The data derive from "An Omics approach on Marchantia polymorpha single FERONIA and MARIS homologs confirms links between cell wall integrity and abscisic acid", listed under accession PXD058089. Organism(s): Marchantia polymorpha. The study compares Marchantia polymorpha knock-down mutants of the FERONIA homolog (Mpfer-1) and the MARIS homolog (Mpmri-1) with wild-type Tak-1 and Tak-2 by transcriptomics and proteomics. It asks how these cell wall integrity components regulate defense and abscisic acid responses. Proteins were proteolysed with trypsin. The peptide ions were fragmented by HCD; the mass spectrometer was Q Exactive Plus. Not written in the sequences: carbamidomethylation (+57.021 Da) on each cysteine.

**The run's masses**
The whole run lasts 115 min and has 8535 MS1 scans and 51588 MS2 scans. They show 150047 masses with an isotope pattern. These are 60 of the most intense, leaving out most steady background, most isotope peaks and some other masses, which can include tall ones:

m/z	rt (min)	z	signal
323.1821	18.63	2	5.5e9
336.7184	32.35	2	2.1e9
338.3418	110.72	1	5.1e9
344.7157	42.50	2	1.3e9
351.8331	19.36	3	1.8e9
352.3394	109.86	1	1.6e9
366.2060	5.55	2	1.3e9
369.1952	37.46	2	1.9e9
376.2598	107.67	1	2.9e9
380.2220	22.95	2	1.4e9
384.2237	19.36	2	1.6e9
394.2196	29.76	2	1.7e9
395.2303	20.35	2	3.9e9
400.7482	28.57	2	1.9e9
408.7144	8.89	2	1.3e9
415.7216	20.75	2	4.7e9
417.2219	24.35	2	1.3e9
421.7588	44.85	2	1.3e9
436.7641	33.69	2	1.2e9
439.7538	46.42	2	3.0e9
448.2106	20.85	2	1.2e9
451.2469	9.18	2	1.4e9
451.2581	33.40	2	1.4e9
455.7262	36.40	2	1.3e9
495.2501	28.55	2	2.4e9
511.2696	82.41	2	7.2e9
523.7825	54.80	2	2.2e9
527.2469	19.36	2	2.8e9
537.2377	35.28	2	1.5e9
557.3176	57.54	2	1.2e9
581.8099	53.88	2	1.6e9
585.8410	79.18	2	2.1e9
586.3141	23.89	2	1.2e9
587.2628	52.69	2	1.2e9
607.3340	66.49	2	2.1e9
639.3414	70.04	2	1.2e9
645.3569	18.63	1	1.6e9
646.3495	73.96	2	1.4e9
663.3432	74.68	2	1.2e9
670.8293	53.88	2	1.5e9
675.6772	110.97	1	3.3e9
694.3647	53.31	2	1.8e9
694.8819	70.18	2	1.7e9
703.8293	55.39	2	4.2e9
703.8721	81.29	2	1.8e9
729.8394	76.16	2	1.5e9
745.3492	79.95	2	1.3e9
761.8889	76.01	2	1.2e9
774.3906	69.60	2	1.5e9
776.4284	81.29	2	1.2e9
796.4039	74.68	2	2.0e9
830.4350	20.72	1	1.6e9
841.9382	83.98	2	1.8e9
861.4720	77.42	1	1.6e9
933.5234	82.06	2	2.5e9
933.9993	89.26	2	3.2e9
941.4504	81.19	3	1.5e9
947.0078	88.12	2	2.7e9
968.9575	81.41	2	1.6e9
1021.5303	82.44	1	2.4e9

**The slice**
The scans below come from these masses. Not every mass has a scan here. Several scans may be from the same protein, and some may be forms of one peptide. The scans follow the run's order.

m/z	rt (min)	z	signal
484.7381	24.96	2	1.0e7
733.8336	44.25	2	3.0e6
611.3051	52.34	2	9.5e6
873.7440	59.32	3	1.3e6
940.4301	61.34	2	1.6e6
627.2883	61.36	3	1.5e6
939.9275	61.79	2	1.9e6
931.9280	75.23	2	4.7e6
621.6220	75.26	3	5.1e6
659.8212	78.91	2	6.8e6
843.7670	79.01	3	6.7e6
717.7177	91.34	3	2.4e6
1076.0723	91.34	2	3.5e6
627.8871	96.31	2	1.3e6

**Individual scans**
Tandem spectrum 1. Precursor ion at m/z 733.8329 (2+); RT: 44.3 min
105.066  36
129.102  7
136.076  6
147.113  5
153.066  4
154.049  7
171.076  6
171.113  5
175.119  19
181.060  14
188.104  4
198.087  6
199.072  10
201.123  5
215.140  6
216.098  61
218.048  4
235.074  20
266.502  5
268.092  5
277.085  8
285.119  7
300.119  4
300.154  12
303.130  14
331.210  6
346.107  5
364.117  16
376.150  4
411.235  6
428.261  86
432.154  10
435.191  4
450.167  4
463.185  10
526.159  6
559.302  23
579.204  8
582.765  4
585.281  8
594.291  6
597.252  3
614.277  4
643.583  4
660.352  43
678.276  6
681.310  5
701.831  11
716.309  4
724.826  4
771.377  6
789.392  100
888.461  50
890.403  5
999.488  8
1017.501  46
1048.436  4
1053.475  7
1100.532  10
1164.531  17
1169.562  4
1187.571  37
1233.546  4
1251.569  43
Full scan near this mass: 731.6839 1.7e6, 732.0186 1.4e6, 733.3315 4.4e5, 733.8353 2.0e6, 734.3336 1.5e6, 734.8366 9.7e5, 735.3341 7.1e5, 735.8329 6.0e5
Proposed peptide: SQSM[+15.9949]EVETMPGVR
Assignment confidence: almost certain, 99%
Not ruled out: none found
Source protein: histidinol dehydrogenase (Mp_6g08280, A0AAF6BPU0)
Labelled peaks:
* 175.12 = y1
* 331.21 = y3
* 428.26 = y4
* 559.30 = y5
* 660.35 = y6
* 789.39 = y7
* 888.46 = y8
* 1017.50 = y9
* 1164.53 = y10
* 1251.57 = y11
* 216.10 = b2
* 303.13 = b3
* 450.17 = b4
* 579.20 = b5
* 678.28 = b6
* 411.24 = y4-NH3
* 771.38 = y7-H2O
* 999.49 = y9-H2O
* 1187.57 = y11-CH4SO
* 681.31 = y12-H2O^2
* 198.09 = b2-H2O
* 199.07 = b2-NH3
* 285.12 = b3-H2O
* 432.15 = b4-H2O
* 614.28 = b6-CH4SO
* 188.10 = a2
* 701.83 = precursor-CH4SO^2
* 724.83 = precursor-H2O^2
* 235.07 = internal SM[+15.9949]
* 277.09 = internal M[+15.9949]E
* 346.11 = internal SM[+15.9949]E-H2O
* 364.12 = internal SM[+15.9949]E
* 463.19 = internal SM[+15.9949]EV

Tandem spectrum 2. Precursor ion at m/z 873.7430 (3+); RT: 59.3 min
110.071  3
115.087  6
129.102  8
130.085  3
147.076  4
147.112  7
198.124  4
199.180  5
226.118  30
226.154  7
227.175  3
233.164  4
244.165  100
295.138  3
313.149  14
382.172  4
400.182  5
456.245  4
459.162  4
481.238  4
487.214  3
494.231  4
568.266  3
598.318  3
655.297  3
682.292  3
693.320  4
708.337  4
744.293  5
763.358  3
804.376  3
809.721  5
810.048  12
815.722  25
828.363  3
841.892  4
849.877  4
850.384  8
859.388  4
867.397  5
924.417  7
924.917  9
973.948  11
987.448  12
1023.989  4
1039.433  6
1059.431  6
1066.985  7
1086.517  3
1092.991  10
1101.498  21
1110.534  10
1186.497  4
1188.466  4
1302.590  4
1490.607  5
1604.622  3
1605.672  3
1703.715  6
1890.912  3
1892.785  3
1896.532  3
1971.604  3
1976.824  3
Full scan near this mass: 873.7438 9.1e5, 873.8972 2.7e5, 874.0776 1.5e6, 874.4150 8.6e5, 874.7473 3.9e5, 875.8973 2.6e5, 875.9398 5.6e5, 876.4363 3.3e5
Proposed peptide: SSPQSSVVNGSSSLSEVHSGSYPDPK
Assignment confidence: almost certain, 99%
Not ruled out: none found
Source protein: RING-type E3 ubiquitin transferase (AXG93_773s1470, A0A176W9Z3)
Labelled peaks:
* 147.11 = y1
* 244.17 = y2
* 456.25 = y4
* 763.36 = y7
* 850.38 = y8
* 987.45 = y9
* 494.23 = y9^2
* 1086.52 = y10
* 1302.59 = y12
* 708.34 = y13^2
* 867.40 = y17^2
* 924.42 = y18^2
* 973.95 = y19^2
* 1110.53 = y22^2
* 815.72 = y24^3
* 400.18 = b4
* 487.21 = b5
* 129.10 = y1-H2O
* 130.09 = y1-NH3
* 226.15 = y2-H2O
* 1101.50 = y22-H2O^2
* 382.17 = b4-H2O
* 655.30 = b7-H2O
* 147.08 = a2
* 198.12 = internal PQ-CO
* 226.12 = internal PQ
* 295.14 = internal SPQ-H2O
* 313.15 = internal SPQ
* 598.32 = internal PQSSVV
* 110.07 = imm(H)
* 924.92 = y18^2 iso1

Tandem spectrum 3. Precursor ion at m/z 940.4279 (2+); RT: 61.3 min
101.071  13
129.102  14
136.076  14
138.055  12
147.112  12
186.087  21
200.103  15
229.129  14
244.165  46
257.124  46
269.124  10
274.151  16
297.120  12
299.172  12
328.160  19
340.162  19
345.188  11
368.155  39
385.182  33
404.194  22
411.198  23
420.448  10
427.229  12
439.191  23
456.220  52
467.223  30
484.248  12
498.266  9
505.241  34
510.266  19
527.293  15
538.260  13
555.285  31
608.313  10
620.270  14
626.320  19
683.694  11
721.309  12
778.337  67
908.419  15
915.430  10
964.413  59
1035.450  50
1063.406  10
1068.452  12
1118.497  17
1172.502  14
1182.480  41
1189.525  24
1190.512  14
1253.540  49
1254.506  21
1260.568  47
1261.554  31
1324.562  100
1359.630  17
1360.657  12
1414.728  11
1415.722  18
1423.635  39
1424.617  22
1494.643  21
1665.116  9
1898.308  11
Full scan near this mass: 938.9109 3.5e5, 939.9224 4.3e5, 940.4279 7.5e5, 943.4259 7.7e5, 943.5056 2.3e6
Proposed peptide: AGGAQAVAAM[+15.9949]AWGTDTCPK via the M+1 peak
Assignment confidence: almost certain, 99%
Not ruled out: none found
Source protein: histidinol dehydrogenase (Mp_6g08280, A0AAF6BPU0)
Labelled peaks:
* 147.11 = y1
* 244.17 = y2
* 404.19 = y3
* 505.24 = y4
* 620.27 = y5
* 721.31 = y6
* 778.34 = y7
* 964.41 = y8
* 1035.45 = y9
* 1182.48 = y10
* 1253.54 = y11
* 1324.56 = y12
* 1423.64 = y13
* 1494.64 = y14
* 186.09 = b3
* 257.12 = b4
* 385.18 = b5
* 456.22 = b6
* 555.29 = b7
* 626.32 = b8
* 915.43 = b11
* 129.10 = y1-H2O
* 1189.53 = y11-CH4SO
* 1260.57 = y12-CH4SO
* 1359.63 = y13-CH4SO
* 368.16 = b5-NH3
* 439.19 = b6-NH3
* 538.26 = b7-NH3
* 608.31 = b8-H2O
* 101.07 = a2
* 229.13 = a4
* 527.29 = a7
* 200.10 = internal AQ
* 299.17 = internal QAV
* 328.16 = internal GAQA

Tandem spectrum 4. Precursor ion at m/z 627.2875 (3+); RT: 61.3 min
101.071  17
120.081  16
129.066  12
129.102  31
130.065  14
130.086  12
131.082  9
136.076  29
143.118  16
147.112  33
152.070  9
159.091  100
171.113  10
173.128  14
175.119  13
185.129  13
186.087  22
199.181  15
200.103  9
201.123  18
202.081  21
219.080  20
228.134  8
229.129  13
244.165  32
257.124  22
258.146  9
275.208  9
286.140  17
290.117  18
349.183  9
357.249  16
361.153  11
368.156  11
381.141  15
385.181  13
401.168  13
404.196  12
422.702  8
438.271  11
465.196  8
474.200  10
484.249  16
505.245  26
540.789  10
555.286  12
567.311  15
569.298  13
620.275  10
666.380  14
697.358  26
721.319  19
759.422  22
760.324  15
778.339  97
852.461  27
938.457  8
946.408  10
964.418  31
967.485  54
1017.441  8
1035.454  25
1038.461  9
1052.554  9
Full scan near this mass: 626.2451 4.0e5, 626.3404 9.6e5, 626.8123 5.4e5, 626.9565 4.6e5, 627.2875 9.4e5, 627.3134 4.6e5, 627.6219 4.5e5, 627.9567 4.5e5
Proposed peptide: AGGAQAVAAM[+15.9949]AWGTDTCPK via the M+1 peak
Assignment confidence: almost certain, 98%
Not ruled out: none found
Source protein: histidinol dehydrogenase (Mp_6g08280, A0AAF6BPU0)
Labelled peaks:
* 147.11 = y1
* 244.17 = y2
* 404.20 = y3
* 505.25 = y4
* 620.28 = y5
* 721.32 = y6
* 778.34 = y7
* 964.42 = y8
* 1035.45 = y9
* 129.07 = b2
* 186.09 = b3
* 257.12 = b4
* 385.18 = b5
* 555.29 = b7
* 697.36 = b9
* 129.10 = y1-H2O
* 130.09 = y1-NH3
* 760.32 = y7-H2O
* 946.41 = y8-H2O
* 474.20 = y8-NH3^2
* 1017.44 = y9-H2O
* 368.16 = b5-NH3
* 101.07 = a2
* 229.13 = a4
* 143.12 = internal AV-CO
* 171.11 = internal AV
* 200.10 = internal AQ
* 219.08 = internal AM[+15.9949]
* 290.12 = internal AAM[+15.9949]
* 361.15 = internal AAM[+15.9949]A
* 159.09 = imm(W)

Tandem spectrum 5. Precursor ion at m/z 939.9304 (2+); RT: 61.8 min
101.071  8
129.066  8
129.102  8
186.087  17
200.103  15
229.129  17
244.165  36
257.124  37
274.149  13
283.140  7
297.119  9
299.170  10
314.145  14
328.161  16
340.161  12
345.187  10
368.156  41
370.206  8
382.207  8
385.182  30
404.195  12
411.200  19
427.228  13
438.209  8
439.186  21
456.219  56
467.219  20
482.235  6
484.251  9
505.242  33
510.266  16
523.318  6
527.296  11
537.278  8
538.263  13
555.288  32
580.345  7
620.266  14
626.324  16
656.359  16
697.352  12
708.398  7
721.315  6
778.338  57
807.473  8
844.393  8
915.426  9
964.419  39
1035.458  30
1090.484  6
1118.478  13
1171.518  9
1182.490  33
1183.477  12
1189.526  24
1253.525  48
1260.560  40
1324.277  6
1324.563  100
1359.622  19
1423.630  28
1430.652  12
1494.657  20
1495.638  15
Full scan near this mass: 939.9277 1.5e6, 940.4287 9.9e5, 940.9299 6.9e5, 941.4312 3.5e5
Proposed peptide: AGGAQAVAAM[+15.9949]AWGTDTCPK
Assignment confidence: almost certain, 99%
Not ruled out: none found
Source protein: histidinol dehydrogenase (Mp_6g08280, A0AAF6BPU0)
Labelled peaks:
* 244.17 = y2
* 404.20 = y3
* 505.24 = y4
* 620.27 = y5
* 721.32 = y6
* 778.34 = y7
* 964.42 = y8
* 1035.46 = y9
* 1182.49 = y10
* 1253.53 = y11
* 1324.56 = y12
* 1423.63 = y13
* 1494.66 = y14
* 129.07 = b2
* 186.09 = b3
* 257.12 = b4
* 385.18 = b5
* 456.22 = b6
* 555.29 = b7
* 626.32 = b8
* 844.39 = b10
* 915.43 = b11
* 129.10 = y1-H2O
* 1189.53 = y11-CH4SO
* 1260.56 = y12-CH4SO
* 368.16 = b5-NH3
* 438.21 = b6-H2O
* 537.28 = b7-H2O
* 538.26 = b7-NH3
* 101.07 = a2
* 229.13 = a4
* 527.30 = a7
* 200.10 = internal AQ
* 299.17 = internal QAV
* 314.15 = internal GGAQ
* 328.16 = internal GAQA
* 370.21 = internal AQAV

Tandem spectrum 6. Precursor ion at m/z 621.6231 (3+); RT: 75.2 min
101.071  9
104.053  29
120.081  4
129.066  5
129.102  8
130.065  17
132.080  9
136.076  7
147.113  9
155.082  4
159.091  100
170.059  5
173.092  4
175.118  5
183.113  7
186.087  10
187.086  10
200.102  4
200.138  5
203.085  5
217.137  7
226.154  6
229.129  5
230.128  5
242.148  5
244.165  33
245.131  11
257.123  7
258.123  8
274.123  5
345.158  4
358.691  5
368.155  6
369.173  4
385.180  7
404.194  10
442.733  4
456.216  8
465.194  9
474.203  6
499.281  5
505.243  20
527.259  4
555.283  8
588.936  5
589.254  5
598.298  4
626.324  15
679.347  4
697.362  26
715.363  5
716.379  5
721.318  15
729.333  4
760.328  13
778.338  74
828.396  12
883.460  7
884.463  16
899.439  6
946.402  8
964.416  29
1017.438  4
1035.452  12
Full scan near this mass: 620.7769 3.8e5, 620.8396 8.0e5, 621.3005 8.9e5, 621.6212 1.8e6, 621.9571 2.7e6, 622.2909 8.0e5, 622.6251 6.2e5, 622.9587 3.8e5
Against scan 5, this peptide measures about 16.00 Da lighter. The peaks in common include scan 5's b8, y2, y3, y4, y6, y7, y8 and y9. Shifted by that mass: that scan's b10 to 828.40, b11 to 899.44.
Proposed peptide: AGGAQAVAAMAWGTDTCPK
Assignment confidence: almost certain, 99%
Not ruled out: none found
Source protein: histidinol dehydrogenase (Mp_6g08280, A0AAF6BPU0)
Labelled peaks:
* 147.11 = y1
* 244.17 = y2
* 404.19 = y3
* 505.24 = y4
* 721.32 = y6
* 778.34 = y7
* 964.42 = y8
* 1035.45 = y9
* 129.07 = b2
* 186.09 = b3
* 257.12 = b4
* 385.18 = b5
* 456.22 = b6
* 555.28 = b7
* 626.32 = b8
* 697.36 = b9
* 828.40 = b10
* 899.44 = b11
* 129.10 = y1-H2O
* 226.15 = y2-H2O
* 760.33 = y7-H2O
* 946.40 = y8-H2O
* 474.20 = y8-NH3^2
* 1017.44 = y9-H2O
* 368.16 = b5-NH3
* 679.35 = b9-H2O
* 101.07 = a2
* 229.13 = a4
* 200.10 = internal AQ
* 203.09 = internal AM
* 230.13 = internal AW-CO
* 242.15 = internal AVA
* 258.12 = internal AW
* 274.12 = internal AAM
* 345.16 = internal AAMA
* 104.05 = imm(M)
* 159.09 = imm(W)

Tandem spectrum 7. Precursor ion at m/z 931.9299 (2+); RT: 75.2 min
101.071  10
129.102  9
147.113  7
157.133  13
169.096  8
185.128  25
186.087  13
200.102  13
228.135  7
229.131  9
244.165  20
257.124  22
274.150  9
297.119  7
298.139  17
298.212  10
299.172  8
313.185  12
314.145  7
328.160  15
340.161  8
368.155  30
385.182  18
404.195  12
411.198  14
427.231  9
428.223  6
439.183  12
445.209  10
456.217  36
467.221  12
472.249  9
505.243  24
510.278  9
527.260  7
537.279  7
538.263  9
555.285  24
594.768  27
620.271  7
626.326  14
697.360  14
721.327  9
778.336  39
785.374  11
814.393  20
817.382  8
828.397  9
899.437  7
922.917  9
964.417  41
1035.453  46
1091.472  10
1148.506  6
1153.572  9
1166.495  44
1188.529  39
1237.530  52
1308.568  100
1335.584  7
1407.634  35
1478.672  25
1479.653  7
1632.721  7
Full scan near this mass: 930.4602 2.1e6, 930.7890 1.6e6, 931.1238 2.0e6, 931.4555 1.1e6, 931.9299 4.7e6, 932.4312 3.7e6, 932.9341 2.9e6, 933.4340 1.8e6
The same neutral mass as scan 6, in a different charge state and at about the same time. Shared peaks include that scan's b11, y1, y2, y3, y4, y7, y8 and y9.
Proposed peptide: AGGAQAVAAMAWGTDTCPK
Assignment confidence: almost certain, 99%
Not ruled out: none found
Source protein: histidinol dehydrogenase (Mp_6g08280, A0AAF6BPU0)
Labelled peaks:
* 147.11 = y1
* 244.17 = y2
* 404.20 = y3
* 505.24 = y4
* 620.27 = y5
* 778.34 = y7
* 964.42 = y8
* 1035.45 = y9
* 1166.50 = y10
* 1237.53 = y11
* 1308.57 = y12
* 1407.63 = y13
* 1478.67 = y14
* 186.09 = b3
* 257.12 = b4
* 385.18 = b5
* 456.22 = b6
* 555.29 = b7
* 626.33 = b8
* 697.36 = b9
* 828.40 = b10
* 899.44 = b11
* 129.10 = y1-H2O
* 368.16 = b5-NH3
* 537.28 = b7-H2O
* 538.26 = b7-NH3
* 101.07 = a2
* 229.13 = a4
* 428.22 = a6
* 922.92 = precursor-H2O^2
* 200.10 = internal AQ
* 299.17 = internal QAV
* 313.19 = internal AVAA
* 314.15 = internal GGAQ
* 328.16 = internal GAQA

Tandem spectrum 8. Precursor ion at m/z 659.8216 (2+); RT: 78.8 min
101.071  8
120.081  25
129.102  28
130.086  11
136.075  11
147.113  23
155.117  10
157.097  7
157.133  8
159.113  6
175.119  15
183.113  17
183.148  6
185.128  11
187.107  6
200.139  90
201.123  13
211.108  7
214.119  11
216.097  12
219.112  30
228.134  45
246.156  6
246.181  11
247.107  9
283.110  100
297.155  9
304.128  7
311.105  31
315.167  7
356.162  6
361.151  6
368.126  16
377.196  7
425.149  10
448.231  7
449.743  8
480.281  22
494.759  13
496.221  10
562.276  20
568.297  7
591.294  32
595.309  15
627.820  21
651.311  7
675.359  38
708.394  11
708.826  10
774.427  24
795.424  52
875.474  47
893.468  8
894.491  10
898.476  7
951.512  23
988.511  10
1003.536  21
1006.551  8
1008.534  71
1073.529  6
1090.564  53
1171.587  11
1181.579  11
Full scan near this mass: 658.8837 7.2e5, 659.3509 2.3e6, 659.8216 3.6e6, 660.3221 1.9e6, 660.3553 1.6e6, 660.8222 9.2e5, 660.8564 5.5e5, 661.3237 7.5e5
Proposed peptide: M[+15.9949]YGGVSLDSFVK
Assignment confidence: almost certain, 99%
Not ruled out: none found
Source protein: histidinol dehydrogenase (Mp_6g08280, A0AAF6BPU0)
Labelled peaks:
* 147.11 = y1
* 246.18 = y2
* 480.28 = y4
* 595.31 = y5
* 708.39 = y6
* 795.42 = y7
* 894.49 = y8
* 951.51 = y9
* 1008.53 = y10
* 1171.59 = y11
* 311.11 = b2
* 368.13 = b3
* 425.15 = b4
* 129.10 = y1-H2O
* 130.09 = y1-NH3
* 247.11 = b2-CH4SO
* 304.13 = b3-CH4SO
* 361.15 = b4-CH4SO
* 283.11 = a2
* 627.82 = precursor-CH4SO^2
* 651.31 = precursor-NH3^2
* 214.12 = internal GGV
* 120.08 = imm(F)
* 136.08 = imm(Y)
Looks chimeric with: NLSQTVLNAMAR (2+), giving y1 175.12, b2 228.13, y2 246.16, b3 315.17, y3 377.20, y4 448.23, y5 562.28, y6 675.36, y7 774.43, y8 875.47, y9 1003.54, y10 1090.56

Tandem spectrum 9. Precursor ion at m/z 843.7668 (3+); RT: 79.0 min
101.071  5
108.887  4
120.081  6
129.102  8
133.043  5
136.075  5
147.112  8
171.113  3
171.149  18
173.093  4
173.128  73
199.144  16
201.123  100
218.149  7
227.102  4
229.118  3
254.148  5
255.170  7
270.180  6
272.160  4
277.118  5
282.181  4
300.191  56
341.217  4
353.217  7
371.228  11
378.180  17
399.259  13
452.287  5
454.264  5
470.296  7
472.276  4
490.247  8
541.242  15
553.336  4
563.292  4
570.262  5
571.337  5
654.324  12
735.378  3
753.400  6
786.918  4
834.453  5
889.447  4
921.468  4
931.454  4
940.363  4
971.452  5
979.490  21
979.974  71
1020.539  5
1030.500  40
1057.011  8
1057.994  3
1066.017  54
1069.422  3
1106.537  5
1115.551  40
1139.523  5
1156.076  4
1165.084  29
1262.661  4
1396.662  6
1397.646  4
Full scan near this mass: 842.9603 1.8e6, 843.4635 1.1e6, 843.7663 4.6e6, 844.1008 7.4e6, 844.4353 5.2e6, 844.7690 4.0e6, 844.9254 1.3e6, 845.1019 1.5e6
Proposed peptide: TVVVATPPRPDGSICPEVLYCAK
Assignment confidence: almost certain, 99%
Not ruled out: none found
Source protein: histidinol dehydrogenase (Mp_6g08280, A0AAF6BPU0)
Labelled peaks:
* 147.11 = y1
* 218.15 = y2
* 378.18 = y3
* 541.24 = y4
* 654.32 = y5
* 753.40 = y6
* 979.49 = y8
* 490.25 = y8^2
* 1139.52 = y9
* 570.26 = y9^2
* 1396.66 = y12
* 931.45 = y16^2
* 979.97 = y17^2
* 1030.50 = y18^2
* 1066.02 = y19^2
* 1115.55 = y20^2
* 1165.08 = y21^2
* 201.12 = b2
* 300.19 = b3
* 399.26 = b4
* 470.30 = b5
* 129.10 = y1-H2O
* 971.45 = y17-NH3^2
* 1057.01 = y19-H2O^2
* 1106.54 = y20-H2O^2
* 1156.08 = y21-H2O^2
* 282.18 = b3-H2O
* 452.29 = b5-H2O
* 553.34 = b6-H2O
* 173.13 = a2
* 171.11 = internal VA
* 171.15 = internal VV-CO
* 173.09 = internal AT
* 199.14 = internal VV
* 227.10 = internal PE
* 229.12 = internal EV
* 254.15 = internal VAT-H2O
* 270.18 = internal VVA
* 272.16 = internal VAT
* 371.23 = internal VVAT
* 563.29 = internal PPRPD
* 133.04 = imm(C(cam))
* 136.08 = imm(Y)

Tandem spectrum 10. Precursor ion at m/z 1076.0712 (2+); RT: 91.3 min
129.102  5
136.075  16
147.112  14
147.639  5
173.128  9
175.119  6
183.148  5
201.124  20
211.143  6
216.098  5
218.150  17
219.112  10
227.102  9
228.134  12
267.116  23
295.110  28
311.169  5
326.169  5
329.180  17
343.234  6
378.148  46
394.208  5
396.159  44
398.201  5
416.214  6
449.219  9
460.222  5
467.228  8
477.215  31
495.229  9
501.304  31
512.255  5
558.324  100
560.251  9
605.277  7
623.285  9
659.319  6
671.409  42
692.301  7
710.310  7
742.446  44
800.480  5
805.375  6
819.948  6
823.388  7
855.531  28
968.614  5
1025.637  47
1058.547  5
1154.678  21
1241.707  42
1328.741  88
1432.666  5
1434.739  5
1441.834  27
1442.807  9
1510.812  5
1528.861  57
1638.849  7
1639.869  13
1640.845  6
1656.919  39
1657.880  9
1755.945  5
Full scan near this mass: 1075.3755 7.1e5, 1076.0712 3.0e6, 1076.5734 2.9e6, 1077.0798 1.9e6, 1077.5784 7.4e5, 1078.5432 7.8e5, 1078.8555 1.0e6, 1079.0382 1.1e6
Proposed peptide: YMTVQSLSSEGLLALGPSVAK
Assignment confidence: almost certain, 99%
Not ruled out: none found
Source protein: histidinol dehydrogenase (Mp_6g08280, A0AAF6BPU0)
Labelled peaks:
* 147.11 = y1
* 218.15 = y2
* 501.30 = y5
* 558.32 = y6
* 671.41 = y7
* 742.45 = y8
* 855.53 = y9
* 968.61 = y10
* 1025.64 = y11
* 1154.68 = y12
* 1241.71 = y13
* 1328.74 = y14
* 1441.83 = y15
* 1528.86 = y16
* 1656.92 = y17
* 295.11 = b2
* 396.16 = b3
* 495.23 = b4
* 623.29 = b5
* 129.10 = y1-H2O
* 201.12 = y2-NH3
* 378.15 = b3-H2O
* 477.22 = b4-H2O
* 605.28 = b5-H2O
* 692.30 = b6-H2O
* 267.12 = a2
* 216.10 = internal QS
* 228.13 = internal VQ
* 311.17 = internal TVQ-H2O
* 329.18 = internal TVQ
* 416.21 = internal TVQS
* 460.22 = internal MTVQ
* 136.08 = imm(Y)

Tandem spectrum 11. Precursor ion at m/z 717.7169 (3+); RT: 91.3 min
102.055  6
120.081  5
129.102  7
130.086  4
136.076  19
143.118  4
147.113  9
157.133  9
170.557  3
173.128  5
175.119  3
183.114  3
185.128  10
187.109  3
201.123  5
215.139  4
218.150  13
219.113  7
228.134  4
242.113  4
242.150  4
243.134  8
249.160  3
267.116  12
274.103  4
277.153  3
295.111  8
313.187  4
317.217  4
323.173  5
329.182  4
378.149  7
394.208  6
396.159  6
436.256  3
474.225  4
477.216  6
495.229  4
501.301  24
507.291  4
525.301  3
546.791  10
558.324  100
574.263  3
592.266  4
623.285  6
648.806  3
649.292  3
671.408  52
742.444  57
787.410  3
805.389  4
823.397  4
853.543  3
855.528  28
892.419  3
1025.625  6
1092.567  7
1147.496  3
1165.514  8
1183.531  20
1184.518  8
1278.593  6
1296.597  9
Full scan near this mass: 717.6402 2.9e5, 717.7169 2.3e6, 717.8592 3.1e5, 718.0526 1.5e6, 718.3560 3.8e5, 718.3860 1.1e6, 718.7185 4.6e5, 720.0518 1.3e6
Same neutral mass as scan 10, at another charge and at about the same time. Shared peaks include that scan's y1, y2, y5, y6, y7, y8, y9 and y11.
Proposed peptide: YMTVQSLSSEGLLALGPSVAK
Assignment confidence: almost certain, 99%
Not ruled out: none found
Source protein: histidinol dehydrogenase (Mp_6g08280, A0AAF6BPU0)
Labelled peaks:
* 147.11 = y1
* 218.15 = y2
* 317.22 = y3
* 501.30 = y5
* 558.32 = y6
* 671.41 = y7
* 742.44 = y8
* 855.53 = y9
* 1025.63 = y11
* 295.11 = b2
* 396.16 = b3
* 495.23 = b4
* 623.29 = b5
* 823.40 = b7
* 1183.53 = b11
* 1296.60 = b12
* 129.10 = y1-H2O
* 130.09 = y1-NH3
* 201.12 = y2-NH3
* 242.15 = y5-H2O^2
* 378.15 = b3-H2O
* 477.22 = b4-H2O
* 805.39 = b7-H2O
* 892.42 = b8-H2O
* 1165.51 = b11-H2O
* 1278.59 = b12-H2O
* 267.12 = a2
* 157.13 = internal LA-CO
* 185.13 = internal LA
* 187.11 = internal SV
* 228.13 = internal VQ
* 242.11 = internal GPS
* 274.10 = internal SEG
* 329.18 = internal TVQ
* 102.06 = imm(E)
* 136.08 = imm(Y)

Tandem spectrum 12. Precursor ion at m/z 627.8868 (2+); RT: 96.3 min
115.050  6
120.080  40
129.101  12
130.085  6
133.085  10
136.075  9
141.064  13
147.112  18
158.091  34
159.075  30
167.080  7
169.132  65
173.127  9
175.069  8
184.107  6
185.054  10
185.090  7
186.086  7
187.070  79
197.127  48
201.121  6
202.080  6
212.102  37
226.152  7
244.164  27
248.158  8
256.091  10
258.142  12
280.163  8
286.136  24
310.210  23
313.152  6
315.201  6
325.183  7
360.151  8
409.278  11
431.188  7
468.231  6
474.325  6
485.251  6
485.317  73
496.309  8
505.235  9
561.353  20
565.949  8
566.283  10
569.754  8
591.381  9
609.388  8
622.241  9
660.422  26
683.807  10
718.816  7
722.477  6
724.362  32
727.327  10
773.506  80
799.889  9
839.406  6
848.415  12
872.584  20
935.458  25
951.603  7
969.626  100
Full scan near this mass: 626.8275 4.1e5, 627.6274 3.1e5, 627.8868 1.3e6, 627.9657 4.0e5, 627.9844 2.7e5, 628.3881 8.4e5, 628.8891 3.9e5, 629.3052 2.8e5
Proposed peptide: DAVPVLVSLLTK
Assignment confidence: almost certain, 99%
Not ruled out: none found
Source protein: RING-type E3 ubiquitin transferase (AXG93_773s1470, A0A176W9Z3)
Labelled peaks:
* 147.11 = y1
* 248.16 = y2
* 474.33 = y4
* 561.35 = y5
* 660.42 = y6
* 773.51 = y7
* 872.58 = y8
* 969.63 = y9
* 485.32 = y9^2
* 187.07 = b2
* 286.14 = b3
* 129.10 = y1-H2O
* 130.09 = y1-NH3
* 159.08 = a2
* 258.14 = a3
* 169.13 = internal VP-CO
* 173.13 = internal SL-CO
* 197.13 = internal VP
* 201.12 = internal SL
* 310.21 = internal PVL
* 409.28 = internal VPVL
* 496.31 = internal PVLVS
* 609.39 = internal PVLVSL

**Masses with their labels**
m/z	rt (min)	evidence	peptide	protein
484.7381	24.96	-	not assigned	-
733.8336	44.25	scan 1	SQSM[+15.9949]EVETMPGVR	histidinol dehydrogenase (A0AAF6BPU0)
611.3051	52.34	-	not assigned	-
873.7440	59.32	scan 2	SSPQSSVVNGSSSLSEVHSGSYPDPK	RING-type E3 ubiquitin transferase (A0A176W9Z3)
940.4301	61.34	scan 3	AGGAQAVAAM[+15.9949]AWGTDTCPK via the M+1 peak	histidinol dehydrogenase (A0AAF6BPU0)
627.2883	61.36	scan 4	AGGAQAVAAM[+15.9949]AWGTDTCPK via the M+1 peak	histidinol dehydrogenase (A0AAF6BPU0)
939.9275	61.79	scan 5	AGGAQAVAAM[+15.9949]AWGTDTCPK	histidinol dehydrogenase (A0AAF6BPU0)
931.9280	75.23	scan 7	AGGAQAVAAMAWGTDTCPK	histidinol dehydrogenase (A0AAF6BPU0)
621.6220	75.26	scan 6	AGGAQAVAAMAWGTDTCPK	histidinol dehydrogenase (A0AAF6BPU0)
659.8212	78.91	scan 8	M[+15.9949]YGGVSLDSFVK	histidinol dehydrogenase (A0AAF6BPU0)
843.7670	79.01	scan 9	TVVVATPPRPDGSICPEVLYCAK	histidinol dehydrogenase (A0AAF6BPU0)
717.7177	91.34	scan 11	YMTVQSLSSEGLLALGPSVAK	histidinol dehydrogenase (A0AAF6BPU0)
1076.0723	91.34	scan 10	YMTVQSLSSEGLLALGPSVAK	histidinol dehydrogenase (A0AAF6BPU0)
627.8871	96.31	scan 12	DAVPVLVSLLTK	RING-type E3 ubiquitin transferase (A0A176W9Z3)

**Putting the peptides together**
- Scans 1, 3, 4, 5, 6, 7, 8, 9, 10 and 11: 5 peptides of histidinol dehydrogenase (Mp_6g08280, A0AAF6BPU0). These scans cover residues 201-213, 253-275, 285-303 and 479-511 of its 536 residues.
- Scans 2 and 12: 2 peptides of RING-type E3 ubiquitin transferase (AXG93_773s1470, A0A176W9Z3). These scans cover residues 115-140 and 608-619 of its 731 residues.